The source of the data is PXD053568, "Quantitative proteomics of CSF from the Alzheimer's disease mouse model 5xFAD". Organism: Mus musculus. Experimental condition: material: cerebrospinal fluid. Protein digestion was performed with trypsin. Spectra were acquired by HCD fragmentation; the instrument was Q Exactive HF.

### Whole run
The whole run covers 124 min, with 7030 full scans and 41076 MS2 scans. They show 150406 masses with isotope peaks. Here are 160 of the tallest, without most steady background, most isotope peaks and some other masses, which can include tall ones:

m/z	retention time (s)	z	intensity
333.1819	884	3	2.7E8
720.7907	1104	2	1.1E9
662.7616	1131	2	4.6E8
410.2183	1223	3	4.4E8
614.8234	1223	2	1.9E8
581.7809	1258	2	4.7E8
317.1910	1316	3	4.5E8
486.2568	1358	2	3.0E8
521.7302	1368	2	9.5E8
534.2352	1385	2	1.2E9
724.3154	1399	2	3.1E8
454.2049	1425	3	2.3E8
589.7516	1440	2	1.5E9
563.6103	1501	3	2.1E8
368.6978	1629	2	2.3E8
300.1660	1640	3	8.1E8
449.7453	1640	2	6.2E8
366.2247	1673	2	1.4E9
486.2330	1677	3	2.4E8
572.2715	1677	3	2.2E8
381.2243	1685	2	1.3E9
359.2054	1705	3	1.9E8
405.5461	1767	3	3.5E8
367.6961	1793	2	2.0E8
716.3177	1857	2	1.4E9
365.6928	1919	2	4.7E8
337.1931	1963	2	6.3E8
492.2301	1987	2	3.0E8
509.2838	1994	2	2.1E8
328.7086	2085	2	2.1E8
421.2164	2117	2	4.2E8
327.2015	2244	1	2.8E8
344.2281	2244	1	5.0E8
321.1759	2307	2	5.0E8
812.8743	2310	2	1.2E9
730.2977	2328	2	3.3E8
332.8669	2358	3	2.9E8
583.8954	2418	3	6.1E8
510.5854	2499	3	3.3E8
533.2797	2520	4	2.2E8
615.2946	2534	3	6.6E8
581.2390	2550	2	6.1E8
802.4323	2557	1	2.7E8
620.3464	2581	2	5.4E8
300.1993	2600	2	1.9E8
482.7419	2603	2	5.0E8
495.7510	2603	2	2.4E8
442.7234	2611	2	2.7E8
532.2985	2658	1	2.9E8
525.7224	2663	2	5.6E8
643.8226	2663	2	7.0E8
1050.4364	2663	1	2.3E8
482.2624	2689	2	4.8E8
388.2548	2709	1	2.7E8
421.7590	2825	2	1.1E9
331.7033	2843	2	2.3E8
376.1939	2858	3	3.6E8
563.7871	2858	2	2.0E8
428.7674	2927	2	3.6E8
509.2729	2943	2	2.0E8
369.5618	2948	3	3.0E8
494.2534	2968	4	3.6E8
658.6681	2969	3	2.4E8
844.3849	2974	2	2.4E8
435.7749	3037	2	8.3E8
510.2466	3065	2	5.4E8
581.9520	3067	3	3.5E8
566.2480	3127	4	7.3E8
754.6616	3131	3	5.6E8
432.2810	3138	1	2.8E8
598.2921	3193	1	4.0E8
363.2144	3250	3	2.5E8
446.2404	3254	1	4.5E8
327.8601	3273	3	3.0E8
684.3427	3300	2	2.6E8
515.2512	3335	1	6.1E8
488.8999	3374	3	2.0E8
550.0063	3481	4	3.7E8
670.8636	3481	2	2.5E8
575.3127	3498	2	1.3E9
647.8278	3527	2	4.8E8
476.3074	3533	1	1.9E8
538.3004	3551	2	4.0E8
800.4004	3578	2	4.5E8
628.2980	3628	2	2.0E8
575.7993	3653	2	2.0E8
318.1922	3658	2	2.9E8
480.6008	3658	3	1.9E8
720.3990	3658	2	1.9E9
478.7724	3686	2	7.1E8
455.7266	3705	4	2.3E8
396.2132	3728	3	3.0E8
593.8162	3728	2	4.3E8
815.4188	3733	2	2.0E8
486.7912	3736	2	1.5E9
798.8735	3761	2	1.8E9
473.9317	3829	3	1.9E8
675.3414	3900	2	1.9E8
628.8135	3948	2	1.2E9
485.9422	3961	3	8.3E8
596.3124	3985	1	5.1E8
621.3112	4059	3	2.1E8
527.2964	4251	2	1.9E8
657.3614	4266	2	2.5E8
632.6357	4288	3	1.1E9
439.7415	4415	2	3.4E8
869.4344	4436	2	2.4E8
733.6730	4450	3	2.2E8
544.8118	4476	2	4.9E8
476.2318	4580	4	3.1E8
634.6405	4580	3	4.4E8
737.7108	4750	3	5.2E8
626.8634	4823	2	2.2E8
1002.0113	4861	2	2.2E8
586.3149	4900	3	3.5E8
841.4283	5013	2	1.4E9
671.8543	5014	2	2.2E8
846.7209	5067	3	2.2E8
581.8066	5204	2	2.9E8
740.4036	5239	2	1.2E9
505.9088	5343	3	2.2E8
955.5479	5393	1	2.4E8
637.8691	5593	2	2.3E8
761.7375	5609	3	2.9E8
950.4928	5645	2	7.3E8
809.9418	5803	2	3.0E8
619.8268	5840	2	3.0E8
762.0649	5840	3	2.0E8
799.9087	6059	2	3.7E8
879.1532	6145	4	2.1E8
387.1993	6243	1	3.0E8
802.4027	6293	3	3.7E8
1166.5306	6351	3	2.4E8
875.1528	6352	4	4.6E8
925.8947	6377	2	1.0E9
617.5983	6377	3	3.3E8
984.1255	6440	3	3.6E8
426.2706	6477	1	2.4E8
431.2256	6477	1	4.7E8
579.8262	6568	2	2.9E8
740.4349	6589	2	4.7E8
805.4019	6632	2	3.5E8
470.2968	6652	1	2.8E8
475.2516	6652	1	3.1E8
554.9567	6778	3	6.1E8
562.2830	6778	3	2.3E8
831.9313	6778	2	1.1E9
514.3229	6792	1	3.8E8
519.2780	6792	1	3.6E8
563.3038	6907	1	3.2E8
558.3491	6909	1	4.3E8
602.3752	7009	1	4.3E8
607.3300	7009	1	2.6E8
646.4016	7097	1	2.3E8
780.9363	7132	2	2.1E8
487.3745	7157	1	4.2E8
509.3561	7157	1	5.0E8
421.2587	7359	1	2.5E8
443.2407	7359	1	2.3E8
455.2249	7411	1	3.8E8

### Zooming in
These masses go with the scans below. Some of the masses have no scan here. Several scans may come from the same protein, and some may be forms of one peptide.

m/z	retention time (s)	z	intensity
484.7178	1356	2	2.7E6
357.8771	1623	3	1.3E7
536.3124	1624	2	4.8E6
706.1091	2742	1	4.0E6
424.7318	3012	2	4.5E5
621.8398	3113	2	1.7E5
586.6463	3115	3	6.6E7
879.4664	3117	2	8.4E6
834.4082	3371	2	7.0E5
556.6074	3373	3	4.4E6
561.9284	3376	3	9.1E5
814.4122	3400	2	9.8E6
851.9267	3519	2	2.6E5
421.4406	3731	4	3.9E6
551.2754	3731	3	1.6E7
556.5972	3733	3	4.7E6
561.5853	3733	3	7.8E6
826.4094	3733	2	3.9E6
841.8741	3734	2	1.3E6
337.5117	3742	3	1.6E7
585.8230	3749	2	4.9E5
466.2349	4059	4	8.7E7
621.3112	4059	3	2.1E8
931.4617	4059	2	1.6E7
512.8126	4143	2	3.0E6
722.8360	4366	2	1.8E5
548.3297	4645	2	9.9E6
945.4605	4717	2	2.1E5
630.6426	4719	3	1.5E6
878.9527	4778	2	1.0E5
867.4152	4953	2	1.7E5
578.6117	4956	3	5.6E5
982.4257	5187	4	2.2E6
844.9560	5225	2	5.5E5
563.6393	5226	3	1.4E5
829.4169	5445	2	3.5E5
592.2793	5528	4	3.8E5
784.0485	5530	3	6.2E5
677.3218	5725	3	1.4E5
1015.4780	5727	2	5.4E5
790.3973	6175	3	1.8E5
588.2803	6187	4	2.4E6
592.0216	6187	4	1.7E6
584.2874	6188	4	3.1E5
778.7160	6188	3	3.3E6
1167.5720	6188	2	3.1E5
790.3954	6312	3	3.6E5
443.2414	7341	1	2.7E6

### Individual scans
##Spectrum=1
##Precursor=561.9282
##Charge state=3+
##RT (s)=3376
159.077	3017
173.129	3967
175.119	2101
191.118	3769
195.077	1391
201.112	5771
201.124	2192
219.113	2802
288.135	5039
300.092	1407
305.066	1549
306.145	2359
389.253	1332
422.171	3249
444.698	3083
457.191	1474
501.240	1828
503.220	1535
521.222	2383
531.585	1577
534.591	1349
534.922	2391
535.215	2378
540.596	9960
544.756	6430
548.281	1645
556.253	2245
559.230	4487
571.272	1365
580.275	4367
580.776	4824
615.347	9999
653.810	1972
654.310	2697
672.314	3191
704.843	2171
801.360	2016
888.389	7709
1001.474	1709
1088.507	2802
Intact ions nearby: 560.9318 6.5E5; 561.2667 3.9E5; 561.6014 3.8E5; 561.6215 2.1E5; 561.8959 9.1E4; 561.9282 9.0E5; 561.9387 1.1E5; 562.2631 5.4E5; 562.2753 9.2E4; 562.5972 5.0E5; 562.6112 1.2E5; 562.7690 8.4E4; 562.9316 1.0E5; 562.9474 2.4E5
Peaks accounted for: y1 at 175.119; y3 at 389.253; precursor-CH4SO+++ at 540.596; precursor-NH3+++ at 556.253; y5 at 615.347; y12++ at 704.843
Leading candidate: M[Oxidation]QQVEASLQPETLR + a calcium ion in place of two protons (+37.947 Da) (site open), probability 40%; something else, probability 60%
Source protein: Serine protease inhibitor A3K (Serpina3k, P07759) (or a close relative), if the peptide is right

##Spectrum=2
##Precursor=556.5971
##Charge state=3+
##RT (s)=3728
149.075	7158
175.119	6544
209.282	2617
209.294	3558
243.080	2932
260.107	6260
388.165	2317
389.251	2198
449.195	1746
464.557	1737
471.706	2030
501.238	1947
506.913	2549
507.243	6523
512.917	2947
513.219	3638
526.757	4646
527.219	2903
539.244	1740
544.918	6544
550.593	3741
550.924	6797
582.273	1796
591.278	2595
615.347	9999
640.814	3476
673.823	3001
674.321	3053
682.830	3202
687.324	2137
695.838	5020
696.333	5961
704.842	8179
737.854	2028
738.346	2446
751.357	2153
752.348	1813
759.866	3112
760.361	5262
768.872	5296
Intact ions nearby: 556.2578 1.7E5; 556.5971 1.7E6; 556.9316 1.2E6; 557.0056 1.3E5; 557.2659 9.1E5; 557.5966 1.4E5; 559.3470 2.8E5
Peaks accounted for: no ion series assigned
Leading candidate: none found

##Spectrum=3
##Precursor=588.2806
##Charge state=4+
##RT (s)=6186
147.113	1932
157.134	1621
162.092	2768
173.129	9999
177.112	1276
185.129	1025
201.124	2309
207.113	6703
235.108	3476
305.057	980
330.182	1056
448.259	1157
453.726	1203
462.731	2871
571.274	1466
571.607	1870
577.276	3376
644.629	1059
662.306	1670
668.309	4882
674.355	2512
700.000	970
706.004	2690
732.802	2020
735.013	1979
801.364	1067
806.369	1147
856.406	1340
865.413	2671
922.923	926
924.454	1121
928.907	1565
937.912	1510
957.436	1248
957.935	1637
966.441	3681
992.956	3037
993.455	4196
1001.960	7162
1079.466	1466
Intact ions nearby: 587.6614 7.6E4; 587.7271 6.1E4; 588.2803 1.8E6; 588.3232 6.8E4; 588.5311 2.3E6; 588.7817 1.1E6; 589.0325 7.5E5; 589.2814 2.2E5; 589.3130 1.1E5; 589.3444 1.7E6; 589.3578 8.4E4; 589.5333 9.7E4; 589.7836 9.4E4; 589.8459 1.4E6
Peaks accounted for: y1 at 147.113; internal IA-CO at 157.134; internal SI-CO at 173.129; internal IA at 185.129; internal SI at 201.124; a2 at 207.113; b2 at 235.108; b3-H2O at 330.182; y4 at 448.259; y8-H2O++ at 453.726; y8++ at 462.731; y14+++ at 577.276; y16+++ at 644.629; y17+++ at 668.309; y18+++ at 706.004; y19+++ at 735.013; y14-H2O++ at 856.406; y14++ at 865.413; y15++ at 922.923; y8 at 924.454; y16-H2O++ at 957.436; y16-NH3++ at 957.935; y16++ at 966.441; y17-H2O++ at 992.956; y17-NH3++ at 993.455; y17++ at 1001.960
Leading candidate: FSIASDYRLEEDVLPEMGIK plus a calcium ion in place of two protons (+37.947 Da), site not determined, probability 40%; something else, probability 60%
Source protein: Serine protease inhibitor A3K (Serpina3k, P07759) (or a close relative), if the peptide is right

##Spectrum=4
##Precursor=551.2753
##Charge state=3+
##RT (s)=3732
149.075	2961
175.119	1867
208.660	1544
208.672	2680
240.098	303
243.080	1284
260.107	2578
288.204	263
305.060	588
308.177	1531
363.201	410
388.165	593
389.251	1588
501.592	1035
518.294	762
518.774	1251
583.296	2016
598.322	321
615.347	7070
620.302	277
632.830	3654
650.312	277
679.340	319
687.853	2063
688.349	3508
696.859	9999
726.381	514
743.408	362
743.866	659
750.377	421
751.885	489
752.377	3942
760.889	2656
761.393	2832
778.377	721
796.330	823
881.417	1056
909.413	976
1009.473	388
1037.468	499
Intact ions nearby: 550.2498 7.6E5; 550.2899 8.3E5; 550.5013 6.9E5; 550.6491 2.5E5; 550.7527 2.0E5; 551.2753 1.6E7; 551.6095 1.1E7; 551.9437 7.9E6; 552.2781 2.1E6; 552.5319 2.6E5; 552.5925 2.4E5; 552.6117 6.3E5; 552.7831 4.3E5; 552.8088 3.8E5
Peaks accounted for: y1 at 175.119; b2-NH3 at 243.080; b2 at 260.107; y2 at 288.204; y5++ at 308.177; y6-H2O++ at 363.201; b3 at 388.165; y3 at 389.251; y4 at 518.294; y10++ at 583.296; y5-NH3 at 598.322; y5 at 615.347; y11++ at 632.830; y12-H2O++ at 687.853; y12-NH3++ at 688.349; y12++ at 696.859; y6-NH3 at 726.381; y6 at 743.408; y13-H2O++ at 751.885; y13-NH3++ at 752.377; y13++ at 760.889; y13++ isotope at 761.393; b7 at 796.330; a8 at 881.417; b8 at 909.413; a9 at 1009.473; b9 at 1037.468
Leading candidate: MQQVEASLQPETLR plus a sodium ion in place of a proton (+21.982 Da), site not determined, probability 90%
Source protein: Serine protease inhibitor A3K (Serpina3k, P07759) (or a close relative)

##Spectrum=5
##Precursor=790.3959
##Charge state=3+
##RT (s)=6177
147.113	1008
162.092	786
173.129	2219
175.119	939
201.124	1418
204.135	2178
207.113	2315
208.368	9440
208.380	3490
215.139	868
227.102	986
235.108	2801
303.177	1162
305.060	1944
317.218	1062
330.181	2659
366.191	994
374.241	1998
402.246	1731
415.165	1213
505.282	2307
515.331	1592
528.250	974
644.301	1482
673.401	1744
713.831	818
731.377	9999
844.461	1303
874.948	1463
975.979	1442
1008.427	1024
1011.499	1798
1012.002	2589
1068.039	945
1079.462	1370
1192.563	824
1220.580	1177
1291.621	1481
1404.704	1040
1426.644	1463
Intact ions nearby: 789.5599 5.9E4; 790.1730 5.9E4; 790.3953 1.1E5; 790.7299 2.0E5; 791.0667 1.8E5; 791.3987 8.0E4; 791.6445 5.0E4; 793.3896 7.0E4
Peaks accounted for: internal SI-CO at 173.129; internal SI at 201.124; y1 at 204.135; a2 at 207.113; internal PE at 227.102; b2 at 235.108; y2 at 317.218; b3-H2O at 330.181; y6++ at 366.191; y3 at 374.241; internal PEMG at 415.165; y4 at 505.282; internal PEMGI at 528.250; b12++ at 713.831; y6 at 731.377; y7 at 844.461; y14++ at 874.948; y16++ at 975.979; y17++ at 1011.499; y17++ isotope at 1012.002; y18++ at 1068.039; b12 at 1426.644
Leading candidate: FSIASDYRLEEDVLPEMGIK[Carbamidomethyl], probability 65%; FSIASDYRLEEDVLPEM[Carbamidomethyl]GIK, probability 5%; something else, probability 30%
The peaks do not settle the modification site.
Source protein: Serine protease inhibitor A3K (Serpina3k, P07759) (or a close relative), if the peptide is right

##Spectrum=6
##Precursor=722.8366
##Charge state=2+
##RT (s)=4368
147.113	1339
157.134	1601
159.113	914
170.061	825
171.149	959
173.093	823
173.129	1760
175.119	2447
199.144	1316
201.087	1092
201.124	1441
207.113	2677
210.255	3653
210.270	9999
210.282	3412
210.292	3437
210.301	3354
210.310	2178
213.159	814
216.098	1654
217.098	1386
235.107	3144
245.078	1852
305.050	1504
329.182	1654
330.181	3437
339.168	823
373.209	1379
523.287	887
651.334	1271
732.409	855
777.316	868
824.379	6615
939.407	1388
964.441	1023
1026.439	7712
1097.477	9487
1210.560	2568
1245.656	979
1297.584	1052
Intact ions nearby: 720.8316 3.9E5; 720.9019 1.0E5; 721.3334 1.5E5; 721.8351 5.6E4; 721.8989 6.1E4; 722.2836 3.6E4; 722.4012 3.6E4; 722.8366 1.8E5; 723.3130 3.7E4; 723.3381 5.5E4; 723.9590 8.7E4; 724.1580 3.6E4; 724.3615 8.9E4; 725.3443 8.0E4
Peaks accounted for: internal SI-CO at 173.129; internal SI at 201.124; a2 at 207.113; b2-H2O at 217.098; b2 at 235.107; y2-H2O at 245.078; b3-H2O at 330.181; y6 at 824.379; y7 at 939.407; y8 at 1026.439; y9 at 1097.477; y10 at 1210.560; y11 at 1297.584
Leading candidate: FSIASDYRLEED, probability 99%
Source protein: Serine protease inhibitor A3K (Serpina3k, P07759) (or a close relative)

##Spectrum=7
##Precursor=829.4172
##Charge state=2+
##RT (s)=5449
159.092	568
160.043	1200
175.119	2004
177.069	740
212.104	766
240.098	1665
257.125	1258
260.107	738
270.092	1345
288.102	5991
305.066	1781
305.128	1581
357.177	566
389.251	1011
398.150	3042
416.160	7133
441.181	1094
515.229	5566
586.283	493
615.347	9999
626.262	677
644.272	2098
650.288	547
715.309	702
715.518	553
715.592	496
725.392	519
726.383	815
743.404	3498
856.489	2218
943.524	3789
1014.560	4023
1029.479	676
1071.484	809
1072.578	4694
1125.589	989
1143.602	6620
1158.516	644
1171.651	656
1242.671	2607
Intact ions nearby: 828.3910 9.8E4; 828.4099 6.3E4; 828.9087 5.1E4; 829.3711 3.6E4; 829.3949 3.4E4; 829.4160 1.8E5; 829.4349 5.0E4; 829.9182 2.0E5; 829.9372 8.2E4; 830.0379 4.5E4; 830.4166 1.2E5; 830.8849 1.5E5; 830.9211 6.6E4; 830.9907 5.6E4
Against scan 4, this peptide measures about 6.02 Da heavier. The peaks in common include scan 4's y1, y3, y5 and y6.
Peaks accounted for: b1 at 160.043; y1 at 175.119; internal QQ at 257.125; a2 at 260.107; b2-H2O at 270.092; b2 at 288.102; internal QVE at 357.177; y3 at 389.251; b3-H2O at 398.150; b3 at 416.160; b4 at 515.229; y5 at 615.347; b5-H2O at 626.262; b5 at 644.272; b6 at 715.309; y6-H2O at 725.392; y6-NH3 at 726.383; y6 at 743.404; y7 at 856.489; y8 at 943.524; y9 at 1014.560; y10-H2O at 1125.589; y10 at 1143.602; y11 at 1242.671
Leading candidate: [Formyl]-MQQVEASLQPETLR, probability 85%; something else, probability 15%
Source protein: Serine protease inhibitor A3K (Serpina3k, P07759) (or a close relative)

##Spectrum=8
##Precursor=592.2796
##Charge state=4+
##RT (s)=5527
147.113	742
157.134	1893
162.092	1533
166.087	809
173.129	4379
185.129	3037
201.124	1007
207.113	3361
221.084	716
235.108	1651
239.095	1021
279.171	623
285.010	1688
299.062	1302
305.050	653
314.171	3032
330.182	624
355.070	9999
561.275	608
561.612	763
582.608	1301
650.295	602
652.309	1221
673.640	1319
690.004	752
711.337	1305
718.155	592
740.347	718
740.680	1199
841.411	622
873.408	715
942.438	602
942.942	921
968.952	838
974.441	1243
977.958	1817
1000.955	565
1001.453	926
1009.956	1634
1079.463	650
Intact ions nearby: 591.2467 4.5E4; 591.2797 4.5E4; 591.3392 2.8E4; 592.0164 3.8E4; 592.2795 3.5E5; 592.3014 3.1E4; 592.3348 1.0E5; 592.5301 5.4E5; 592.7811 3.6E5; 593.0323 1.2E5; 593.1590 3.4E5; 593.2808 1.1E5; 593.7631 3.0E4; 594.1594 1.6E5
Peaks accounted for: y1 at 147.113; a2 at 207.113; b2 at 235.108; b3-H2O at 330.182; y14+++ at 582.608; y17+++ at 673.640; y18+++ at 711.337; y19+++ at 740.347; y19+++ isotope at 740.680; y14-CH4SO++ at 841.411; y14++ at 873.408; y16-CH4SO++ at 942.438; y16-CH4SO++ isotope at 942.942; y16++ at 974.441; y17-CH4SO++ at 977.958; y17-H2O++ at 1000.955; y17-NH3++ at 1001.453; y17++ at 1009.956
Leading candidate: FSIASDYRLEEDVLPEM[Oxidation]GIK, carrying a calcium ion in place of two protons (+37.947 Da) at an undetermined site, probability 40%; something else, probability 60%
Source protein: Serine protease inhibitor A3K (Serpina3k, P07759) (or a close relative), if the peptide is right

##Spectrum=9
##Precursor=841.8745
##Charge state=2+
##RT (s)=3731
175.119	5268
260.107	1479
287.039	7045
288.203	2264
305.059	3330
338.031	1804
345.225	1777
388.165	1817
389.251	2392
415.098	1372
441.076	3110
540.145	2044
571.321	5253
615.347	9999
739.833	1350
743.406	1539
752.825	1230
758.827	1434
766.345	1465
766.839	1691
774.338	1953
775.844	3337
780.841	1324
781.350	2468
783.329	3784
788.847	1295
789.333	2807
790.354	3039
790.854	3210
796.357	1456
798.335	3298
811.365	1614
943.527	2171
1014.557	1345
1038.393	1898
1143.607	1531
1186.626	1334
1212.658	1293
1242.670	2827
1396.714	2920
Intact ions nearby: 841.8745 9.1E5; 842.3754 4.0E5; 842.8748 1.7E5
Peaks accounted for: no ion series assigned
Leading candidate: no reliable match

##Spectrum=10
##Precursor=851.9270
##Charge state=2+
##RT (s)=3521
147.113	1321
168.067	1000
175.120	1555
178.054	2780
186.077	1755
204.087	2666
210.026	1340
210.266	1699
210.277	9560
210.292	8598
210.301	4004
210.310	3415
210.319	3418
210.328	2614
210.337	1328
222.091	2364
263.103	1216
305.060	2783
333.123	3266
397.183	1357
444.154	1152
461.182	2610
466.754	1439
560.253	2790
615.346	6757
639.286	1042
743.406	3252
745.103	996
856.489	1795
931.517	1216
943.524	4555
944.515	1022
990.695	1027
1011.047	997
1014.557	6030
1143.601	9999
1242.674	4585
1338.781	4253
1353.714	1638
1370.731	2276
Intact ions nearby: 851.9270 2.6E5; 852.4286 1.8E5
Relative to scan 7, the neutral mass is about 45.02 Da heavier. The peaks in common include scan 7's y1, y5, y6, y7, y8, y9, y10 and y11. Shifted by that mass: scan 7's b2 to 333.123, b3 to 461.182, b4 to 560.253.
Peaks accounted for: y1 at 175.120; b2 at 333.123; b3-CH4SO at 397.183; b3-NH3 at 444.154; b3 at 461.182; b4 at 560.253; y5 at 615.346; y6 at 743.406; y7 at 856.489; y8 at 943.524; y9 at 1014.557; y10 at 1143.601; y11 at 1242.674; y12-NH3 at 1353.714; y12 at 1370.731
Leading candidate: [Carbamidomethyl]-M[Oxidation]QQVEASLQPETLR, probability 65%; something else, probability 35%
Source protein: Serine protease inhibitor A3K (Serpina3k, P07759) (or a close relative), if the peptide is right

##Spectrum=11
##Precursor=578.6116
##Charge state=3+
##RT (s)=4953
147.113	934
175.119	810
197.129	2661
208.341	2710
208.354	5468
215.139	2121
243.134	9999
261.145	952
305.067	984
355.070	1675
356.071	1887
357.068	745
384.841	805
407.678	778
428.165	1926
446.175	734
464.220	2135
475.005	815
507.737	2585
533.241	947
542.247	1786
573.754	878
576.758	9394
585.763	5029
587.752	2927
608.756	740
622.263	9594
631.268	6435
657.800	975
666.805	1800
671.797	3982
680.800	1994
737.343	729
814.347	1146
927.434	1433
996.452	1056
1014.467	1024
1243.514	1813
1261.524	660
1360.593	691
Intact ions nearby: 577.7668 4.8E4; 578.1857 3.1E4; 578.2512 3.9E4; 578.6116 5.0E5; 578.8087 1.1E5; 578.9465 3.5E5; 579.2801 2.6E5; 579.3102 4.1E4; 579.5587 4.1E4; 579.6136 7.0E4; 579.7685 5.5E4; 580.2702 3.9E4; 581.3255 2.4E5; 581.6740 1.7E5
Peaks accounted for: y2-H2O at 243.134; y2 at 261.145; b6++ at 407.678; b7++ at 464.220; b8++ at 507.737; b9++ at 587.752; b10-H2O++ at 622.263; b10++ at 631.268; b11-H2O++ at 671.797; b11++ at 680.800; b12++ at 737.343; b6 at 814.347; b7 at 927.434; b8-H2O at 996.452; b8 at 1014.467; b10-H2O at 1243.514; b10 at 1261.524; b11 at 1360.593
Leading candidate: HFRDEELSC[Carbamidomethyl]SVLEL, probability 99%
Source protein: Serine protease inhibitor A3K (Serpina3k, P07759) (or a close relative)

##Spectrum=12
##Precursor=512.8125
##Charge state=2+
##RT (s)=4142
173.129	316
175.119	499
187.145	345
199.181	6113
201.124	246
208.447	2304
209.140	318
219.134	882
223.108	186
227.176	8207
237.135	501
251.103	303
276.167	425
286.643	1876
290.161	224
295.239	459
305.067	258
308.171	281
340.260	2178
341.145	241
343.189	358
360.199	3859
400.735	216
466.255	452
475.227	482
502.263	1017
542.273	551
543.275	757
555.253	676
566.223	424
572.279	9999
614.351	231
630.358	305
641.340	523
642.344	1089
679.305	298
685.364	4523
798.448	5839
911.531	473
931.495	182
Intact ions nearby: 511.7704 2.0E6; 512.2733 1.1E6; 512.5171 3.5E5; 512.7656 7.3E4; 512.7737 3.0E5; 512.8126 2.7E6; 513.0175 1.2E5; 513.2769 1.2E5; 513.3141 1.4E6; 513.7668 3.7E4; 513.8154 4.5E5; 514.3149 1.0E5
Peaks accounted for: y1 at 175.119; a2 at 199.181; b2 at 227.176; y5++ at 286.643; b3 at 340.260; internal PDQ at 341.145; y6++ at 343.189; y3 at 360.199; y4 at 475.227; y5-NH3 at 555.253; y5 at 572.279; y6 at 685.364; y7 at 798.448; y8 at 911.531
Leading candidate: LLILPDQGR, probability 99%
Source protein: Serine protease inhibitor A3K (Serpina3k, P07759)

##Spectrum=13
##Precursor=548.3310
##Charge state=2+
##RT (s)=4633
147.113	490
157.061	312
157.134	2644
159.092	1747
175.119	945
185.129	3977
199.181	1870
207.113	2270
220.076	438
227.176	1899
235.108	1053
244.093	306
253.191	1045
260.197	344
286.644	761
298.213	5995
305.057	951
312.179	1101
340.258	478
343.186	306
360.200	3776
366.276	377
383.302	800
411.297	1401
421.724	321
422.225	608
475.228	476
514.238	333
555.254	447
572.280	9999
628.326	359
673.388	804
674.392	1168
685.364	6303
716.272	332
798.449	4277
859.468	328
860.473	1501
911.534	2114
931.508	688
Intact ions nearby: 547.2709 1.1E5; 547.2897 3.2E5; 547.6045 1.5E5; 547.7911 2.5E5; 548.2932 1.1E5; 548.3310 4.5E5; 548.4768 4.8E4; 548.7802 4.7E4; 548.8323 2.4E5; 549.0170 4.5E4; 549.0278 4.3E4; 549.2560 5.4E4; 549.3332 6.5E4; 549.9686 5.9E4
Against scan 12, the neutral mass is about 71.04 Da heavier. The peaks in common include scan 12's y3, y4, y5, y5++, y6, y6++, y7 and y8. Shifted by that mass: scan 12's b2 to 298.213 (b3 here), b3 to 411.297 (b4 here).
Peaks accounted for: a2 at 157.134; y1 at 175.119; b2 at 185.129; internal LL-CO at 199.181; internal LL at 227.176; internal DQ at 244.093; y5++ at 286.644; b3 at 298.213; internal LLI at 340.258; y6++ at 343.186; y3 at 360.200; a4 at 383.302; b4 at 411.297; y4 at 475.228; y5-NH3 at 555.254; y5 at 572.280; y6 at 685.364; y7 at 798.449; y8 at 911.534
Leading candidate: ALLILPDQGR, probability 99%
Source protein: Serine protease inhibitor A3K (Serpina3k, P07759)

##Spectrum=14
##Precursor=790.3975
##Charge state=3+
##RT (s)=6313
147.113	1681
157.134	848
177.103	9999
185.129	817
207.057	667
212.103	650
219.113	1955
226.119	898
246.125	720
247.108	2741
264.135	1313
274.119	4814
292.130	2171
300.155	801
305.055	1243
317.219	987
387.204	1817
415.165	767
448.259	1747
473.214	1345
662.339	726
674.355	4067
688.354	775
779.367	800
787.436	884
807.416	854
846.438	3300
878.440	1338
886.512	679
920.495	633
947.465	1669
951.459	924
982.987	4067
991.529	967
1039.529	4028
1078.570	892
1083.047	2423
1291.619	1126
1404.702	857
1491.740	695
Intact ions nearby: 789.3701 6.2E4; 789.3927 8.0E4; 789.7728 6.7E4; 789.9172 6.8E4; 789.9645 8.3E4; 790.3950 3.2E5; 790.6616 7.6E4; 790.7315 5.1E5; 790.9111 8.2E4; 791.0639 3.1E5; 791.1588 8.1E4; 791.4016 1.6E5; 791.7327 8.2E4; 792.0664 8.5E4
Peaks accounted for: y1 at 147.113; internal IA-CO at 157.134; a1 at 177.103; internal IA at 185.129; a2 at 264.135; b2-H2O at 274.119; b2 at 292.130; y3 at 317.219; b3-H2O at 387.204; internal PEMG at 415.165; y4 at 448.259; y6 at 674.355; y7 at 787.436; y14++ at 846.438; y8 at 886.512; y16++ at 947.465; y17++ at 982.987; y18++ at 1039.529; y19++ at 1083.047
Leading candidate: [Carbamidomethyl]-FSIASDYRLEEDVLPEMGIK, probability 85%; something else, probability 15%
Source protein: Serine protease inhibitor A3K (Serpina3k, P07759) (or a close relative)

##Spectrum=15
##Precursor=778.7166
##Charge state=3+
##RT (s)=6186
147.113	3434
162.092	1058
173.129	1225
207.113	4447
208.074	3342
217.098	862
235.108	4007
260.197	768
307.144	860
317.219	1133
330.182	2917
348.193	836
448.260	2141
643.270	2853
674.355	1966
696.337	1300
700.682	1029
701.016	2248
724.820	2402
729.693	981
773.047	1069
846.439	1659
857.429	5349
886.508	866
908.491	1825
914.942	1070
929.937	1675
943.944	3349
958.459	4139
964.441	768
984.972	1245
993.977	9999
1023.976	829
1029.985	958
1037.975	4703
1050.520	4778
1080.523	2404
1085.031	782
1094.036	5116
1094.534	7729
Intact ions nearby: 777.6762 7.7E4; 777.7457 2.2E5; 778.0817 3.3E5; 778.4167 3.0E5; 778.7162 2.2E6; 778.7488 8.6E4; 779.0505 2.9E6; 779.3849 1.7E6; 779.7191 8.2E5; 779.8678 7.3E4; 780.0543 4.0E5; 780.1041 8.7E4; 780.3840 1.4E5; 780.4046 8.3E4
Relative to scan 14, the neutral mass is about 35.04 Da lighter. Recurring here: that scan's y1, y3, y4, y6 and y8.
Peaks accounted for: y1 at 147.113; a2 at 207.113; b2-H2O at 217.098; b2 at 235.108; y2 at 260.197; y3 at 317.219; b3-H2O at 330.182; b3 at 348.193; y4 at 448.260; y6 at 674.355; y18+++ at 700.682; y18+++ isotope at 701.016; b12++ at 724.820; y19+++ at 729.693; precursor-NH3+++ at 773.047; y14++ at 857.429; y8 at 886.508; y15++ at 914.942; b16++ at 943.944; y16++ at 958.459; y17-H2O++ at 984.972; y17++ at 993.977; b18++ at 1037.975; y18++ at 1050.520; y19-H2O++ at 1085.031; y19++ at 1094.036; y19++ isotope at 1094.534
Leading candidate: FSIASDYRLEEDVLPEMGIK + a sodium ion in place of a proton (+21.982 Da) (site open), probability 90%
Source protein: Serine protease inhibitor A3K (Serpina3k, P07759) (or a close relative)

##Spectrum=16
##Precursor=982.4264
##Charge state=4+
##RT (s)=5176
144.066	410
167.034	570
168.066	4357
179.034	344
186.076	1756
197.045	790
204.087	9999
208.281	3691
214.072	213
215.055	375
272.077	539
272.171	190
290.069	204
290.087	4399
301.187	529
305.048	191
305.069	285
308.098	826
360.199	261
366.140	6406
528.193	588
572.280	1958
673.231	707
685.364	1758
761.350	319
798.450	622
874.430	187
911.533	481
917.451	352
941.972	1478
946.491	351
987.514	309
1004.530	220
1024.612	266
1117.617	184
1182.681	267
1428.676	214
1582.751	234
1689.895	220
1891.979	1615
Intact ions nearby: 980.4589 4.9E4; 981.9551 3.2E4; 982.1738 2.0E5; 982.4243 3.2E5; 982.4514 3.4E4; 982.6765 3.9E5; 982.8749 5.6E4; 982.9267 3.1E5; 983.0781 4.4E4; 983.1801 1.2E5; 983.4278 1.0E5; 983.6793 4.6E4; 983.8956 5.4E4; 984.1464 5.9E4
Peaks accounted for: no ion series assigned
Leading candidate: unidentified

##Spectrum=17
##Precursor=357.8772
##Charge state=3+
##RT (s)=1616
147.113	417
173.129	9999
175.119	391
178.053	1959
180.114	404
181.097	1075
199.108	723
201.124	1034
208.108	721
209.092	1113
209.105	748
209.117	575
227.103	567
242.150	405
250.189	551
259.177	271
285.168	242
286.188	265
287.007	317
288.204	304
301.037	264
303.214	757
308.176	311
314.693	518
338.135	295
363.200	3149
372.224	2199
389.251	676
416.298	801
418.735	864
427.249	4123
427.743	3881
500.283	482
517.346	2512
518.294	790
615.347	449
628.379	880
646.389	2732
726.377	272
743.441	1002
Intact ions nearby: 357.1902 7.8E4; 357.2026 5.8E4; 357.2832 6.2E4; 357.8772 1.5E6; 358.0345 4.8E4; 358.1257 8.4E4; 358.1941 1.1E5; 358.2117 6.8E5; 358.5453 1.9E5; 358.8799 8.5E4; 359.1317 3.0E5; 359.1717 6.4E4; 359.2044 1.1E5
Peaks accounted for: y1 at 147.113; a2 at 173.129; internal PE-CO at 199.108; b2 at 201.124; internal PE-H2O at 209.092; internal PE at 227.103; internal LQ at 242.150; y4++ at 259.177; y2-NH3 at 286.188; y2 at 303.214; y5-H2O++ at 314.693; y6++ at 372.224; y3 at 416.298; y7-H2O++ at 427.249; y7-NH3++ at 427.743; internal ETLR at 500.283; y4 at 517.346; y5-H2O at 628.379; y5 at 646.389; y6 at 743.441
Leading candidate: SLQPETLRK, probability 99%
Source protein: Serine protease inhibitor A3K (Serpina3k, P07759) (or a close relative)

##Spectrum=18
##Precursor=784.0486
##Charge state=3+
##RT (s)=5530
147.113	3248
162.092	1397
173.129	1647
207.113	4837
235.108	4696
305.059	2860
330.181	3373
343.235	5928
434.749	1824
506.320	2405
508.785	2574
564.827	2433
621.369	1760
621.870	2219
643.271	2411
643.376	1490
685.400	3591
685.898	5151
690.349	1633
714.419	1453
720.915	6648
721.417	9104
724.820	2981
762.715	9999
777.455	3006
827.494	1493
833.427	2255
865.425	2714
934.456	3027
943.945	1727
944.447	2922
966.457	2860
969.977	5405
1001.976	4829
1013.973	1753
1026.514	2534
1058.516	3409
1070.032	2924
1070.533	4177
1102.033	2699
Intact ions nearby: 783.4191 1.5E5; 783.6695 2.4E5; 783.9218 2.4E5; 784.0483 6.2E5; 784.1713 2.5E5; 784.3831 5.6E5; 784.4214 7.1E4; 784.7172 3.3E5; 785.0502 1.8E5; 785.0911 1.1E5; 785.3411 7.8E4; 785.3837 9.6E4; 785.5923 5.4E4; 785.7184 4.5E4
Peaks accounted for: no ion series assigned
Leading candidate: no reliable match

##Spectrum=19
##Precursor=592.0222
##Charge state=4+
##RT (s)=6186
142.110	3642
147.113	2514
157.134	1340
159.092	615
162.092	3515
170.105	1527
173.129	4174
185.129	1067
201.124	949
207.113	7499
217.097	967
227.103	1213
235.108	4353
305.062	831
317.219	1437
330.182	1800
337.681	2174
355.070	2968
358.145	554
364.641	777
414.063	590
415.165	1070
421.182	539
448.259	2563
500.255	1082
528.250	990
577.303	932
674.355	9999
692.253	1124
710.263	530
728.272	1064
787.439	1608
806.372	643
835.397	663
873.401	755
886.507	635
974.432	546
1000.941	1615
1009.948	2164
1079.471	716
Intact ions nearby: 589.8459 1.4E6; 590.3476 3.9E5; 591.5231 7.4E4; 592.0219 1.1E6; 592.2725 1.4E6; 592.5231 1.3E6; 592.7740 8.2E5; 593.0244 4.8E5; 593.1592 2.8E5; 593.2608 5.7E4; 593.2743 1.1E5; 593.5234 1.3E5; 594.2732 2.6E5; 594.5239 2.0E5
Peaks accounted for: y1 at 147.113; internal IA-CO at 157.134; internal SI-CO at 173.129; internal IA at 185.129; internal SI at 201.124; a2 at 207.113; b2-H2O at 217.097; internal PE at 227.103; b2 at 235.108; y3 at 317.219; b3-H2O at 330.182; y6++ at 337.681; internal PEM at 358.145; internal PEMG at 415.165; y4 at 448.259; internal PEMGI at 528.250; y5 at 577.303; y6 at 674.355; y7 at 787.439; y8 at 886.507
Leading candidate: FSIASDYRLEEDVLPEMGIK and an iron(III) ion in place of three protons (+52.911 Da), position not fixed by the fragments, probability 40%; something else, probability 60%
Source protein: Serine protease inhibitor A3K (Serpina3k, P07759) (or a close relative), if the peptide is right

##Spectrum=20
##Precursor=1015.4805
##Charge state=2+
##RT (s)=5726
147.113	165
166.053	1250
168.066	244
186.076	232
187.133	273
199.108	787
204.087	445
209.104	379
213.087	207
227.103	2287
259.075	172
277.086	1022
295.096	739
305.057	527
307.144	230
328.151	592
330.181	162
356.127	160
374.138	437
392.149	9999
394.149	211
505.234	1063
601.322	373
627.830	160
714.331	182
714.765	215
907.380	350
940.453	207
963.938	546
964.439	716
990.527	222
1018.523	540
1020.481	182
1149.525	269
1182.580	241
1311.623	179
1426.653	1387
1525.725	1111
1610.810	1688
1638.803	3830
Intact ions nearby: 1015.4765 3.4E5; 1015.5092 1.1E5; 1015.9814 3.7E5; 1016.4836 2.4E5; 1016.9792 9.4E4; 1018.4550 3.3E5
Peaks accounted for: y1 at 166.053; internal PE-CO at 199.108; internal PE at 227.103; y2-H2O at 277.086; y2 at 295.096; y3-CH4SO at 328.151; b3-H2O at 330.181; y3-H2O at 374.138; y3 at 392.149; y4 at 505.234; b8 at 940.453; b10 at 1182.580; b11 at 1311.623; b12 at 1426.653; b13 at 1525.725; a14 at 1610.810; b14 at 1638.803
Leading candidate: FSIASDYRLEEDVLPEM[Oxidation], probability 99%
Source protein: Serine protease inhibitor A3K (Serpina3k, P07759) (or a close relative)

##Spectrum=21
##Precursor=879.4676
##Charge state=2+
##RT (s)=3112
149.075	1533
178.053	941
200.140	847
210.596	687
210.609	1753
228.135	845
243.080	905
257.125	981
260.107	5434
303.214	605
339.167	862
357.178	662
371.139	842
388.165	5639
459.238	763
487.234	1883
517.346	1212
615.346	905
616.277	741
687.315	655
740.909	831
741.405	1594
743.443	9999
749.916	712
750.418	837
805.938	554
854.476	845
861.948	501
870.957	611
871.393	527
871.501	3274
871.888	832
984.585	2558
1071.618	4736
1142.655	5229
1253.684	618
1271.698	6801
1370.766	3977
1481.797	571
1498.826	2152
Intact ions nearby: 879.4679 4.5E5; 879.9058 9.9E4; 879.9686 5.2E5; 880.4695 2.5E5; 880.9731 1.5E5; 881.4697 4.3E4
Compared with scan 17, the neutral mass is about 686.31 Da heavier. The peaks in common include scan 17's y2, y4 and y6.
Peaks accounted for: internal QV-CO at 200.140; internal QV at 228.135; b2-NH3 at 243.080; internal QQ at 257.125; b2 at 260.107; y2 at 303.214; internal QVE-H2O at 339.167; internal QVE at 357.178; b3-NH3 at 371.139; b3 at 388.165; a4 at 459.238; b4 at 487.234; y4 at 517.346; b5 at 616.277; b6 at 687.315; y13-H2O++ at 740.909; y13-NH3++ at 741.405; y6 at 743.443; y13++ at 749.916; y13++ isotope at 750.418; y7-NH3 at 854.476; precursor-NH3++ at 870.957; y7 at 871.501; y8 at 984.585; y9 at 1071.618; y10 at 1142.655; y11-H2O at 1253.684; y11 at 1271.698; y12 at 1370.766; y13-NH3 at 1481.797; y13 at 1498.826
Leading candidate: MQQVEASLQPETLRK, probability 99%
Source protein: Serine protease inhibitor A3K (Serpina3k, P07759) (or a close relative)

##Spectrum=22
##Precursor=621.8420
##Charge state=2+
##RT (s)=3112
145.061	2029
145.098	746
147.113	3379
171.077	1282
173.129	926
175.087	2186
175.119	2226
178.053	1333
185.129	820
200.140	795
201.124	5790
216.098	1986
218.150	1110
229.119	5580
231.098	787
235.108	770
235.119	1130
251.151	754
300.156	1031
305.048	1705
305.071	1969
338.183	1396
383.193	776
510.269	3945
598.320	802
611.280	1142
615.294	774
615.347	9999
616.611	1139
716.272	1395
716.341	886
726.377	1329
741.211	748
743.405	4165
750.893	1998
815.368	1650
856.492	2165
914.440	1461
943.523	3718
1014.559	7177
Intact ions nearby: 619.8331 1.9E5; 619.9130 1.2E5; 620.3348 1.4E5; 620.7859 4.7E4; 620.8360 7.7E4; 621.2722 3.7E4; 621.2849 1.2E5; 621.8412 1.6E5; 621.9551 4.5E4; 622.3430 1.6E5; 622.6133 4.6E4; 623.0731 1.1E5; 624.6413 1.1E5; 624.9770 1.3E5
Relative to scan 4, this peptide measures about 409.13 Da lighter. The peaks in common include that scan's y1, y5 and y6.
Peaks accounted for: y1 at 175.119; a2 at 201.124; b2 at 229.119; internal ET at 231.098; b3 at 300.156; y5-NH3 at 598.320; y5 at 615.347; y6-NH3 at 726.377; y6 at 743.405; y7 at 856.492; y8 at 943.523; y9 at 1014.559
Leading candidate: VEASLQPETLR, probability 99%
Source protein: Serine protease inhibitor A3K (Serpina3k, P07759) (or a close relative)

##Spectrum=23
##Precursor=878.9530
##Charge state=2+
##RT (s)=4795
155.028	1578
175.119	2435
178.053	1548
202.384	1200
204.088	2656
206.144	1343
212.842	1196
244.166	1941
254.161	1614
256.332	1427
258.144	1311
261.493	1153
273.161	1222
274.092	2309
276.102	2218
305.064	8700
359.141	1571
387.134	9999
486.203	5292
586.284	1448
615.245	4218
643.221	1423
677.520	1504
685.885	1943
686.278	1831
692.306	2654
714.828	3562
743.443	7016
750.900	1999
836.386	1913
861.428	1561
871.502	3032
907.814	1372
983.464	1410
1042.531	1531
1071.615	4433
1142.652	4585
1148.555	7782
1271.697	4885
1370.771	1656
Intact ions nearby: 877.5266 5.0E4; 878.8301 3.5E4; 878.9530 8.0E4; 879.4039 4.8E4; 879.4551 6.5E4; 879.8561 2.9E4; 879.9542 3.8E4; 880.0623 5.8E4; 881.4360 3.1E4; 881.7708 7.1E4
Compared with scan 21, this peptide measures about 1.03 Da lighter. The peaks in common include scan 21's y6, y7, y9, y10, y11 and y12. Moved by the same mass: that scan's b3 to 387.134, b4 to 486.203, b5 to 615.245, b6 to 686.278.
Peaks accounted for: b2 at 276.102; a3 at 359.141; b3 at 387.134; b4 at 486.203; b5 at 615.245; y12++ at 685.885; b6 at 686.278; y6 at 743.443; y7 at 871.502; y9 at 1071.615; y10 at 1142.652; y11 at 1271.697; y12 at 1370.771
Leading candidate: M[Oxidation]QQ[Ammonia-loss]VEASLQPETLRK, probability 75%; something else, probability 25%
Source protein: Serine protease inhibitor A3K (Serpina3k, P07759) (or a close relative), if the peptide is right

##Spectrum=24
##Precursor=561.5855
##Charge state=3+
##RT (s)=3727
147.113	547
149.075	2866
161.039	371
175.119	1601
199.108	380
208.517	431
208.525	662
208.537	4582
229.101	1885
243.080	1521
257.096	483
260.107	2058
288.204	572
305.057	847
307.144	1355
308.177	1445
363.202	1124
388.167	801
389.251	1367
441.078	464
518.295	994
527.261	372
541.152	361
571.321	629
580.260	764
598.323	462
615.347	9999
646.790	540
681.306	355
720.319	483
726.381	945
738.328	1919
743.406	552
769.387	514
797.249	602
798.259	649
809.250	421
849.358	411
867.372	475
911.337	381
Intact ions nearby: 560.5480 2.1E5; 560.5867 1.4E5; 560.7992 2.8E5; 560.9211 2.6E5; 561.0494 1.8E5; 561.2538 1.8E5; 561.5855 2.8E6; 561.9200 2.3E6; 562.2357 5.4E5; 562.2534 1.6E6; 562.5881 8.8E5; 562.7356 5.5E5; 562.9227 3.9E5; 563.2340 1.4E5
Against scan 7, the neutral mass is about 24.91 Da heavier. Recurring here: that scan's y1, y3, y5 and y6.
Peaks accounted for: y1 at 175.119; b2-NH3 at 243.080; b2 at 260.107; y2 at 288.204; y5++ at 308.177; y6-H2O++ at 363.202; b3 at 388.167; y3 at 389.251; y4 at 518.295; y5-NH3 at 598.323; y5 at 615.347; y6-NH3 at 726.381; y6 at 743.406; b7-H2O at 809.250
Leading candidate: MQQVEASLQPETLR with an iron(III) ion in place of three protons (+52.911 Da) (unlocalised), probability 90%
Source protein: Serine protease inhibitor A3K (Serpina3k, P07759) (or a close relative)

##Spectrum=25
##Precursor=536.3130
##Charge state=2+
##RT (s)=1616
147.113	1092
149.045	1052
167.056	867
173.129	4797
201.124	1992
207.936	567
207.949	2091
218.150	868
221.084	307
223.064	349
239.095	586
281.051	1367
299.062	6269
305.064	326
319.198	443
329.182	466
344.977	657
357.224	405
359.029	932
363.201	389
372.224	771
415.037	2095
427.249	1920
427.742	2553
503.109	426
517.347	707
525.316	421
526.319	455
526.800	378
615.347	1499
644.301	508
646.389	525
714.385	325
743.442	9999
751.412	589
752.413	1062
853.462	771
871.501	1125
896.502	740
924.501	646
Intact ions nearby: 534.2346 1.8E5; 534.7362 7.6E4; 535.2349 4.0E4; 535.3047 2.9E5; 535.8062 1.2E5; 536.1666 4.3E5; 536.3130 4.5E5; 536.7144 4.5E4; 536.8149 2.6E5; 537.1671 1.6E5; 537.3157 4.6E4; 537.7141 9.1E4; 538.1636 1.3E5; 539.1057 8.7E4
Same neutral mass as scan 17, in a different charge state and at about the same time. Shared peaks include that scan's b2, y1, y4, y5, y6 and y6++.
Peaks accounted for: y1 at 147.113; a2 at 173.129; b2 at 201.124; b3 at 329.182; y6++ at 372.224; y7-H2O++ at 427.249; y7-NH3++ at 427.742; y4 at 517.347; y5 at 646.389; y6 at 743.442; y7 at 871.501
Leading candidate: SLQPETLRK, probability 99%
Source protein: Serine protease inhibitor A3K (Serpina3k, P07759) (or a close relative)

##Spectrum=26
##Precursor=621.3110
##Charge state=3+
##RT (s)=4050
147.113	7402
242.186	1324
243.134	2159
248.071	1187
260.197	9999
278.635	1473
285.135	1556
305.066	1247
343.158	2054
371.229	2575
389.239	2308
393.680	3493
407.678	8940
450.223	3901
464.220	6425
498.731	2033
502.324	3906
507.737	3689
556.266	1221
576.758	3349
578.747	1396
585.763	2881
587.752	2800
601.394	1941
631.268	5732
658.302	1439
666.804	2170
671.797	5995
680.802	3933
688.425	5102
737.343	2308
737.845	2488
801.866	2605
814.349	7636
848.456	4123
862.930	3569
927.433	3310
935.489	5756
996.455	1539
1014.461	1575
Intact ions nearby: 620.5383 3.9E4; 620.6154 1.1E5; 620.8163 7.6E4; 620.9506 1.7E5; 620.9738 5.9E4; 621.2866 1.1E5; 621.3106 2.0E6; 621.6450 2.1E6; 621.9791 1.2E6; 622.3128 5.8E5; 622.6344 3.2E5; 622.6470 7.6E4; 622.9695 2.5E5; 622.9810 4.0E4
Against scan 11, this peptide measures about 128.10 Da heavier. Shared peaks include scan 11's b7, b7++, b8, b8++, b9++, b10++, b11++ and b12++. Moved by the same mass: scan 11's y2 to 389.239 (y3 here).
Peaks accounted for: y1 at 147.113; y2-H2O at 242.186; internal EL at 243.134; internal SC[Carbamidomethyl] at 248.071; y2 at 260.197; b4++ at 278.635; b2 at 285.135; b5++ at 343.158; y3-H2O at 371.229; y3 at 389.239; b6++ at 407.678; b7++ at 464.220; b8-H2O++ at 498.731; y4 at 502.324; b8++ at 507.737; b4 at 556.266; b9-H2O++ at 578.747; b9++ at 587.752; y5 at 601.394; b10++ at 631.268; b11-H2O++ at 671.797; b11++ at 680.802; y6 at 688.425; b12++ at 737.343; b12++ isotope at 737.845; b13++ at 801.866; b6 at 814.349; y7 at 848.456; y14++ at 862.930; b7 at 927.433; y8 at 935.489; b8-H2O at 996.455; b8 at 1014.461
Leading candidate: HFRDEELSC[Carbamidomethyl]SVLELK, probability 99%
Source protein: Serine protease inhibitor A3K (Serpina3k, P07759) (or a close relative)

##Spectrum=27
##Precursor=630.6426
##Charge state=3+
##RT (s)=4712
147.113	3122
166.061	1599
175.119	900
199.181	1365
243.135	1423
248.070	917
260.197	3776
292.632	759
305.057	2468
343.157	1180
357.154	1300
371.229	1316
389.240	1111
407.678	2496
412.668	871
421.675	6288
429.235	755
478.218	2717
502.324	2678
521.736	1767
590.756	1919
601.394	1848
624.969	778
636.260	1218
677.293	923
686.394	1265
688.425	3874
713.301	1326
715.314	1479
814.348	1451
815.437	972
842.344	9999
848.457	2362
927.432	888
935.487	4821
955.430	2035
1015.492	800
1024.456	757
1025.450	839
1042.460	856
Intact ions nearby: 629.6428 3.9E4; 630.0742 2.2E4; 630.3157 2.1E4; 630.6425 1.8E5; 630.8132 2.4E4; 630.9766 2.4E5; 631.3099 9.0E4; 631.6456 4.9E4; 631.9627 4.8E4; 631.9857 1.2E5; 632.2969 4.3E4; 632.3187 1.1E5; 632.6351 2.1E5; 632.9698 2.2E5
Against scan 26, this peptide measures about 27.99 Da heavier. Recurring here: that scan's y1, y2, y3, y4, y5, y6, y7 and y8. Shifted by that mass, divided by the ion's charge: that scan's b4++ to 292.632, b5++ to 357.154, b6 to 842.344, b6++ to 421.675, b7 to 955.430.
Peaks accounted for: y1 at 147.113; b1 at 166.061; internal EL at 243.135; internal SC[Carbamidomethyl] at 248.070; y2 at 260.197; b4++ at 292.632; b5++ at 357.154; y3-H2O at 371.229; y3 at 389.240; b6-H2O++ at 412.668; b6++ at 421.675; internal SVLE at 429.235; b7++ at 478.218; y4 at 502.324; b8++ at 521.736; y5 at 601.394; precursor-NH3+++ at 624.969; b10-H2O++ at 636.260; y6 at 688.425; b5 at 713.301; a6 at 814.348; b6 at 842.344; y7 at 848.457; a7 at 927.432; y8 at 935.487; b7 at 955.430; b8-H2O at 1024.456; b8-H2O isotope at 1025.450; b8 at 1042.460
Leading candidate: [Formyl]-HFRDEELSC[Carbamidomethyl]SVLELK, probability 90%
Source protein: Serine protease inhibitor A3K (Serpina3k, P07759) (or a close relative)

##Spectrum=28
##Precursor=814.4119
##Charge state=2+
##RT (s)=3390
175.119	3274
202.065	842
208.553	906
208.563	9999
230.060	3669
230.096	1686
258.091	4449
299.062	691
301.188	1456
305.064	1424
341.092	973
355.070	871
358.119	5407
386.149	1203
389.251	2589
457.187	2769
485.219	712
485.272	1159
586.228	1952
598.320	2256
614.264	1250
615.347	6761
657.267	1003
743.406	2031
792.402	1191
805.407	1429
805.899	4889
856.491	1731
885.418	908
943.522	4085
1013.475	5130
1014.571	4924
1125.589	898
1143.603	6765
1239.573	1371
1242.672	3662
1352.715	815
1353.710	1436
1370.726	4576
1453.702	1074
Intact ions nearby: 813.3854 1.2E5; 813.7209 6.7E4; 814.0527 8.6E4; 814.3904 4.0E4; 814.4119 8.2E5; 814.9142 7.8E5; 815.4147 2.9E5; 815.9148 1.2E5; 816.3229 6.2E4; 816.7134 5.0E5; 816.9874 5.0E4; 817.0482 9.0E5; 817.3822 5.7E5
Peaks accounted for: no ion series assigned
Leading candidate: no confident match

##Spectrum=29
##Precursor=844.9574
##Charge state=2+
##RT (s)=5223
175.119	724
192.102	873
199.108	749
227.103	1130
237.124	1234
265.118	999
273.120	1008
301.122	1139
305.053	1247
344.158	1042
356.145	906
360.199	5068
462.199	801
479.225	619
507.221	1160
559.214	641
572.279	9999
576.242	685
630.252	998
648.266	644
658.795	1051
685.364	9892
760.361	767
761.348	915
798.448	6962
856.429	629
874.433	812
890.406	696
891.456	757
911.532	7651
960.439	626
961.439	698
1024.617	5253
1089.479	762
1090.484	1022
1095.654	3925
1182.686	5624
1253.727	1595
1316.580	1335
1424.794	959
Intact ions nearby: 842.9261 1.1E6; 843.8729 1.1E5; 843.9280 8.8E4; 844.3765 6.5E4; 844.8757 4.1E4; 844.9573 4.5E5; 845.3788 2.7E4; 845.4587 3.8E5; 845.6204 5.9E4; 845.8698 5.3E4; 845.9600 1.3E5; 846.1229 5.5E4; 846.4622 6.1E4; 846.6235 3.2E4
Relative to scan 13, the neutral mass is about 593.25 Da heavier. The peaks in common include scan 13's y1, y3, y5, y6, y7 and y8. Moved by the same mass: that scan's b3 to 891.456 (b9 here).
Peaks accounted for: y1 at 175.119; a2 at 237.124; b2 at 265.118; internal TGN at 273.120; internal TGNA at 344.158; y3 at 360.199; a5 at 479.225; b5 at 507.221; y5 at 572.279; b6-H2O at 576.242; b7-NH3 at 648.266; y6 at 685.364; b8-H2O at 760.361; b8-NH3 at 761.348; y7 at 798.448; b9-NH3 at 874.433; b9 at 891.456; y8 at 911.532; y9 at 1024.617; y10 at 1095.654; y11 at 1182.686; y12 at 1253.727; y14 at 1424.794
Leading candidate: YTGNASALLILPDQGR, probability 99%
Source protein: Serine protease inhibitor A3K (Serpina3k, P07759)

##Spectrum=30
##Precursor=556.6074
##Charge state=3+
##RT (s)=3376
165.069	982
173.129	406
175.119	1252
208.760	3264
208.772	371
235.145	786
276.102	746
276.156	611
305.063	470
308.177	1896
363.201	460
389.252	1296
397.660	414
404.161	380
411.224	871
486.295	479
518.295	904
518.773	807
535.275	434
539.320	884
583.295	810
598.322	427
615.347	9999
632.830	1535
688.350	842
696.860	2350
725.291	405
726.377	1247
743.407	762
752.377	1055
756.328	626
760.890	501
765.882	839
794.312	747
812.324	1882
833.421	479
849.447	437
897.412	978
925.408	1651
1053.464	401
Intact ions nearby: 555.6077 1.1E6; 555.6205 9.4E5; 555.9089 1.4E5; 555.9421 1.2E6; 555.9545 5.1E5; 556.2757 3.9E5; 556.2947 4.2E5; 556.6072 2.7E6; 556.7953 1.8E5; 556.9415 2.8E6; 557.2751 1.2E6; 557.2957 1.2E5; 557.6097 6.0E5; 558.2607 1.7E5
Compared with scan 4, the neutral mass is about 16.00 Da heavier. Recurring here: that scan's y4, y5, y5++, y6, y10++, y11++, y12++ and y13++. Shifted by that mass: scan 4's b2 to 276.102, b3 to 404.161, b7 to 812.324, b8 to 925.408, b9 to 1053.464.
Peaks accounted for: y1 at 175.119; b2 at 276.102; y5++ at 308.177; y6-H2O++ at 363.201; y3 at 389.252; b3 at 404.161; y4 at 518.295; precursor-CH4SO+++ at 535.275; y10++ at 583.295; y5-NH3 at 598.322; y5 at 615.347; y11++ at 632.830; y12-NH3++ at 688.350; y12++ at 696.860; b6 at 725.291; y6-NH3 at 726.377; y6 at 743.407; y13-NH3++ at 752.377; y13++ at 760.890; b7-H2O at 794.312; b7 at 812.324; a8 at 897.412; b8 at 925.408; b9 at 1053.464
Leading candidate: M[Oxidation]QQVEASLQPETLR, carrying a sodium ion in place of a proton (+21.982 Da) at an undetermined site, probability 90%
Source protein: Serine protease inhibitor A3K (Serpina3k, P07759) (or a close relative)

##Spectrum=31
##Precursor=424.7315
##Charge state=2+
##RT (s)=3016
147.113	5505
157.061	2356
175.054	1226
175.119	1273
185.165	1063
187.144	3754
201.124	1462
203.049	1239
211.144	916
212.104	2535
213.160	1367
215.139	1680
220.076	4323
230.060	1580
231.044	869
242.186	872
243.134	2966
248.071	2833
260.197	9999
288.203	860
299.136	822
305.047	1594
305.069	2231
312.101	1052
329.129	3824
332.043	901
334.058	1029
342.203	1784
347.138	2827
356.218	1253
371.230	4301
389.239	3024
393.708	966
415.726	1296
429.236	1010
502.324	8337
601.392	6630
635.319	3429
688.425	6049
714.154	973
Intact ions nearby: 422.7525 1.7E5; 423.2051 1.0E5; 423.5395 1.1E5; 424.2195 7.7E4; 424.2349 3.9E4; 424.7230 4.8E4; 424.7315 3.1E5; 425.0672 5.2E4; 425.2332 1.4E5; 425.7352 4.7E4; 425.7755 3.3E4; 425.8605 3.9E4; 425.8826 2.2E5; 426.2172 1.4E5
Compared with scan 26, the neutral mass is about 1013.46 Da lighter. Shared peaks include that scan's y1, y2, y3, y4, y5 and y6.
Peaks accounted for: y1 at 147.113; internal VL-CO at 185.165; internal VL at 213.160; internal LE-CO at 215.139; a2 at 220.076; b2-H2O at 230.060; y2-H2O at 242.186; internal LE at 243.134; b2 at 248.071; y2 at 260.197; b3-H2O at 329.129; internal VLE at 342.203; b3 at 347.138; internal LEL at 356.218; y3-H2O at 371.230; y3 at 389.239; precursor-H2O++ at 415.726; internal SVLE at 429.236; y4 at 502.324; y5 at 601.392; y6 at 688.425
Leading candidate: C[Carbamidomethyl]SVLELK, probability 99%
Source protein: Serine protease inhibitor A3K (Serpina3k, P07759) (or a close relative)

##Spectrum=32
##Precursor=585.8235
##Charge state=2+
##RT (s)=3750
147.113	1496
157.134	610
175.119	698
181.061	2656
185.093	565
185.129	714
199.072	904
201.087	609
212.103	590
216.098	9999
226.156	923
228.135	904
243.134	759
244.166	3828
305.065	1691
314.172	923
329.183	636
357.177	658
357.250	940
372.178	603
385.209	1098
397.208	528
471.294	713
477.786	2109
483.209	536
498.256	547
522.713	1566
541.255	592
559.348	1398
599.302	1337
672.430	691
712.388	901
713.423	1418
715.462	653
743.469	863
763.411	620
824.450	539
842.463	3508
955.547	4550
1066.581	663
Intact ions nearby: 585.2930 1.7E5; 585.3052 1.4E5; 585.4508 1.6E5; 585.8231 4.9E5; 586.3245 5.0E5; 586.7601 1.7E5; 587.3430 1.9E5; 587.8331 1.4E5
Peaks accounted for: y1 at 147.113; b2-NH3 at 199.072; b2 at 216.098; y2-H2O at 226.156; internal LN at 228.135; internal IE at 243.134; y2 at 244.166; b3 at 329.183; internal ELN at 357.177; y3 at 357.250; internal IEE at 372.178; y4 at 471.294; y6 at 713.423; y7-H2O at 824.450; y7 at 842.463; y8 at 955.547; y9-NH3 at 1066.581
Leading candidate: SQIEELNLPK, probability 99%
Source protein: Serine protease inhibitor A3K (Serpina3k, P07759)

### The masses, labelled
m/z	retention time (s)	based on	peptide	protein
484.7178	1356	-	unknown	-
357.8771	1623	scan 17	SLQPETLRK	Serpina3k (or a close relative)
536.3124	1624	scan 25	SLQPETLRK	Serpina3k (or a close relative)
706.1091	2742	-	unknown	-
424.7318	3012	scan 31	C[Carbamidomethyl]SVLELK	Serpina3k (or a close relative)
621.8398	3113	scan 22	VEASLQPETLR	Serpina3k (or a close relative)
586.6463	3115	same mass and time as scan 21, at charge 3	MQQVEASLQPETLRK	Serpina3k (or a close relative)
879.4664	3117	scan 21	MQQVEASLQPETLRK	Serpina3k (or a close relative)
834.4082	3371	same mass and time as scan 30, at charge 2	M[Oxidation]QQVEASLQPETLR with a sodium ion in place of a proton (+21.982 Da) (unlocalised)	Serpina3k (or a close relative)
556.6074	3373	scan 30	M[Oxidation]QQVEASLQPETLR with a sodium ion in place of a proton (+21.982 Da) (unlocalised)	Serpina3k (or a close relative)
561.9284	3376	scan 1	M[Oxidation]QQVEASLQPETLR with a calcium ion in place of two protons (+37.947 Da); the site is not settled (only a guess)	Serpina3k (or a close relative), if the peptide is right
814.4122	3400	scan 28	unknown	-
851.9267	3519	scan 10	[Carbamidomethyl]-M[Oxidation]QQVEASLQPETLR (uncertain)	Serpina3k (or a close relative), if the peptide is right
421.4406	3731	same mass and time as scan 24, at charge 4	MQQVEASLQPETLR with an iron(III) ion in place of three protons (+52.911 Da); the site is not settled	Serpina3k (or a close relative)
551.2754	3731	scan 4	MQQVEASLQPETLR and a sodium ion in place of a proton (+21.982 Da), position not fixed by the fragments	Serpina3k (or a close relative)
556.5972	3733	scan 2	unknown	-
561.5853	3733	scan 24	MQQVEASLQPETLR + an iron(III) ion in place of three protons (+52.911 Da) (site open)	Serpina3k (or a close relative)
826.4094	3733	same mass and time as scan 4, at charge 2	MQQVEASLQPETLR with a sodium ion in place of a proton (+21.982 Da); the site is not settled	Serpina3k (or a close relative)
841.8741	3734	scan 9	unknown	-
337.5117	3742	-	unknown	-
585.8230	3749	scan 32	SQIEELNLPK	Serpina3k
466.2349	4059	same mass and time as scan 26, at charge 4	HFRDEELSC[Carbamidomethyl]SVLELK	Serpina3k (or a close relative)
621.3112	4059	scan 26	HFRDEELSC[Carbamidomethyl]SVLELK	Serpina3k (or a close relative)
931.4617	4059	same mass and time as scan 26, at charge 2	HFRDEELSC[Carbamidomethyl]SVLELK	Serpina3k (or a close relative)
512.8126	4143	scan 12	LLILPDQGR	Serpina3k
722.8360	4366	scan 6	FSIASDYRLEED	Serpina3k (or a close relative)
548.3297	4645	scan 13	ALLILPDQGR	Serpina3k
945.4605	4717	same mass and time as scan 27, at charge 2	[Formyl]-HFRDEELSC[Carbamidomethyl]SVLELK	Serpina3k (or a close relative)
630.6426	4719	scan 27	[Formyl]-HFRDEELSC[Carbamidomethyl]SVLELK	Serpina3k (or a close relative)
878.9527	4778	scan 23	M[Oxidation]QQ[Ammonia-loss]VEASLQPETLRK (uncertain)	Serpina3k (or a close relative), if the peptide is right
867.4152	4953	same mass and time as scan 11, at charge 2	HFRDEELSC[Carbamidomethyl]SVLEL	Serpina3k (or a close relative)
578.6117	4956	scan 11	HFRDEELSC[Carbamidomethyl]SVLEL	Serpina3k (or a close relative)
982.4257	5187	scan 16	unknown	-
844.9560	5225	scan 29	YTGNASALLILPDQGR	Serpina3k
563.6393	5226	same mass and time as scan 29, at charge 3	YTGNASALLILPDQGR	Serpina3k
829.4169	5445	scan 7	[Formyl]-MQQVEASLQPETLR	Serpina3k (or a close relative)
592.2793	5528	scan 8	FSIASDYRLEEDVLPEM[Oxidation]GIK + a calcium ion in place of two protons (+37.947 Da) (site open) (only a guess)	Serpina3k (or a close relative), if the peptide is right
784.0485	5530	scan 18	unknown	-
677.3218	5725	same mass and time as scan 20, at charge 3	FSIASDYRLEEDVLPEM[Oxidation]	Serpina3k (or a close relative)
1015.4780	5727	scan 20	FSIASDYRLEEDVLPEM[Oxidation]	Serpina3k (or a close relative)
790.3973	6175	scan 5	FSIASDYRLEEDVLPEMGIK[Carbamidomethyl] (uncertain)	Serpina3k (or a close relative), if the peptide is right
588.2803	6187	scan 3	FSIASDYRLEEDVLPEMGIK plus a calcium ion in place of two protons (+37.947 Da), site not determined (only a guess)	Serpina3k (or a close relative), if the peptide is right
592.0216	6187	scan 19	FSIASDYRLEEDVLPEMGIK with an iron(III) ion in place of three protons (+52.911 Da); the site is not settled (only a guess)	Serpina3k (or a close relative), if the peptide is right
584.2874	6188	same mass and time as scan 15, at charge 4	FSIASDYRLEEDVLPEMGIK and a sodium ion in place of a proton (+21.982 Da), position not fixed by the fragments	Serpina3k (or a close relative)
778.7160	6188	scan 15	FSIASDYRLEEDVLPEMGIK, carrying a sodium ion in place of a proton (+21.982 Da) at an undetermined site	Serpina3k (or a close relative)
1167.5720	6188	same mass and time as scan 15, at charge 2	FSIASDYRLEEDVLPEMGIK, carrying a sodium ion in place of a proton (+21.982 Da) at an undetermined site	Serpina3k (or a close relative)
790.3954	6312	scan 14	[Carbamidomethyl]-FSIASDYRLEEDVLPEMGIK	Serpina3k (or a close relative)
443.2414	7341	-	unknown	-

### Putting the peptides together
- Scans 4, 6, 7, 11, 12, 13, 14, 15, 17, 20, 21, 22, 24, 25, 26, 27, 29, 30, 31 and 32: 14 peptides of Serine protease inhibitor A3K (Serpina3k, P07759). These scans cover residues 252-297 and 305-334 of its 418 residues. 10 of the peptides could also come from a close relative. Scans 1, 3, 5, 8, 10, 19 and 23 may belong here too.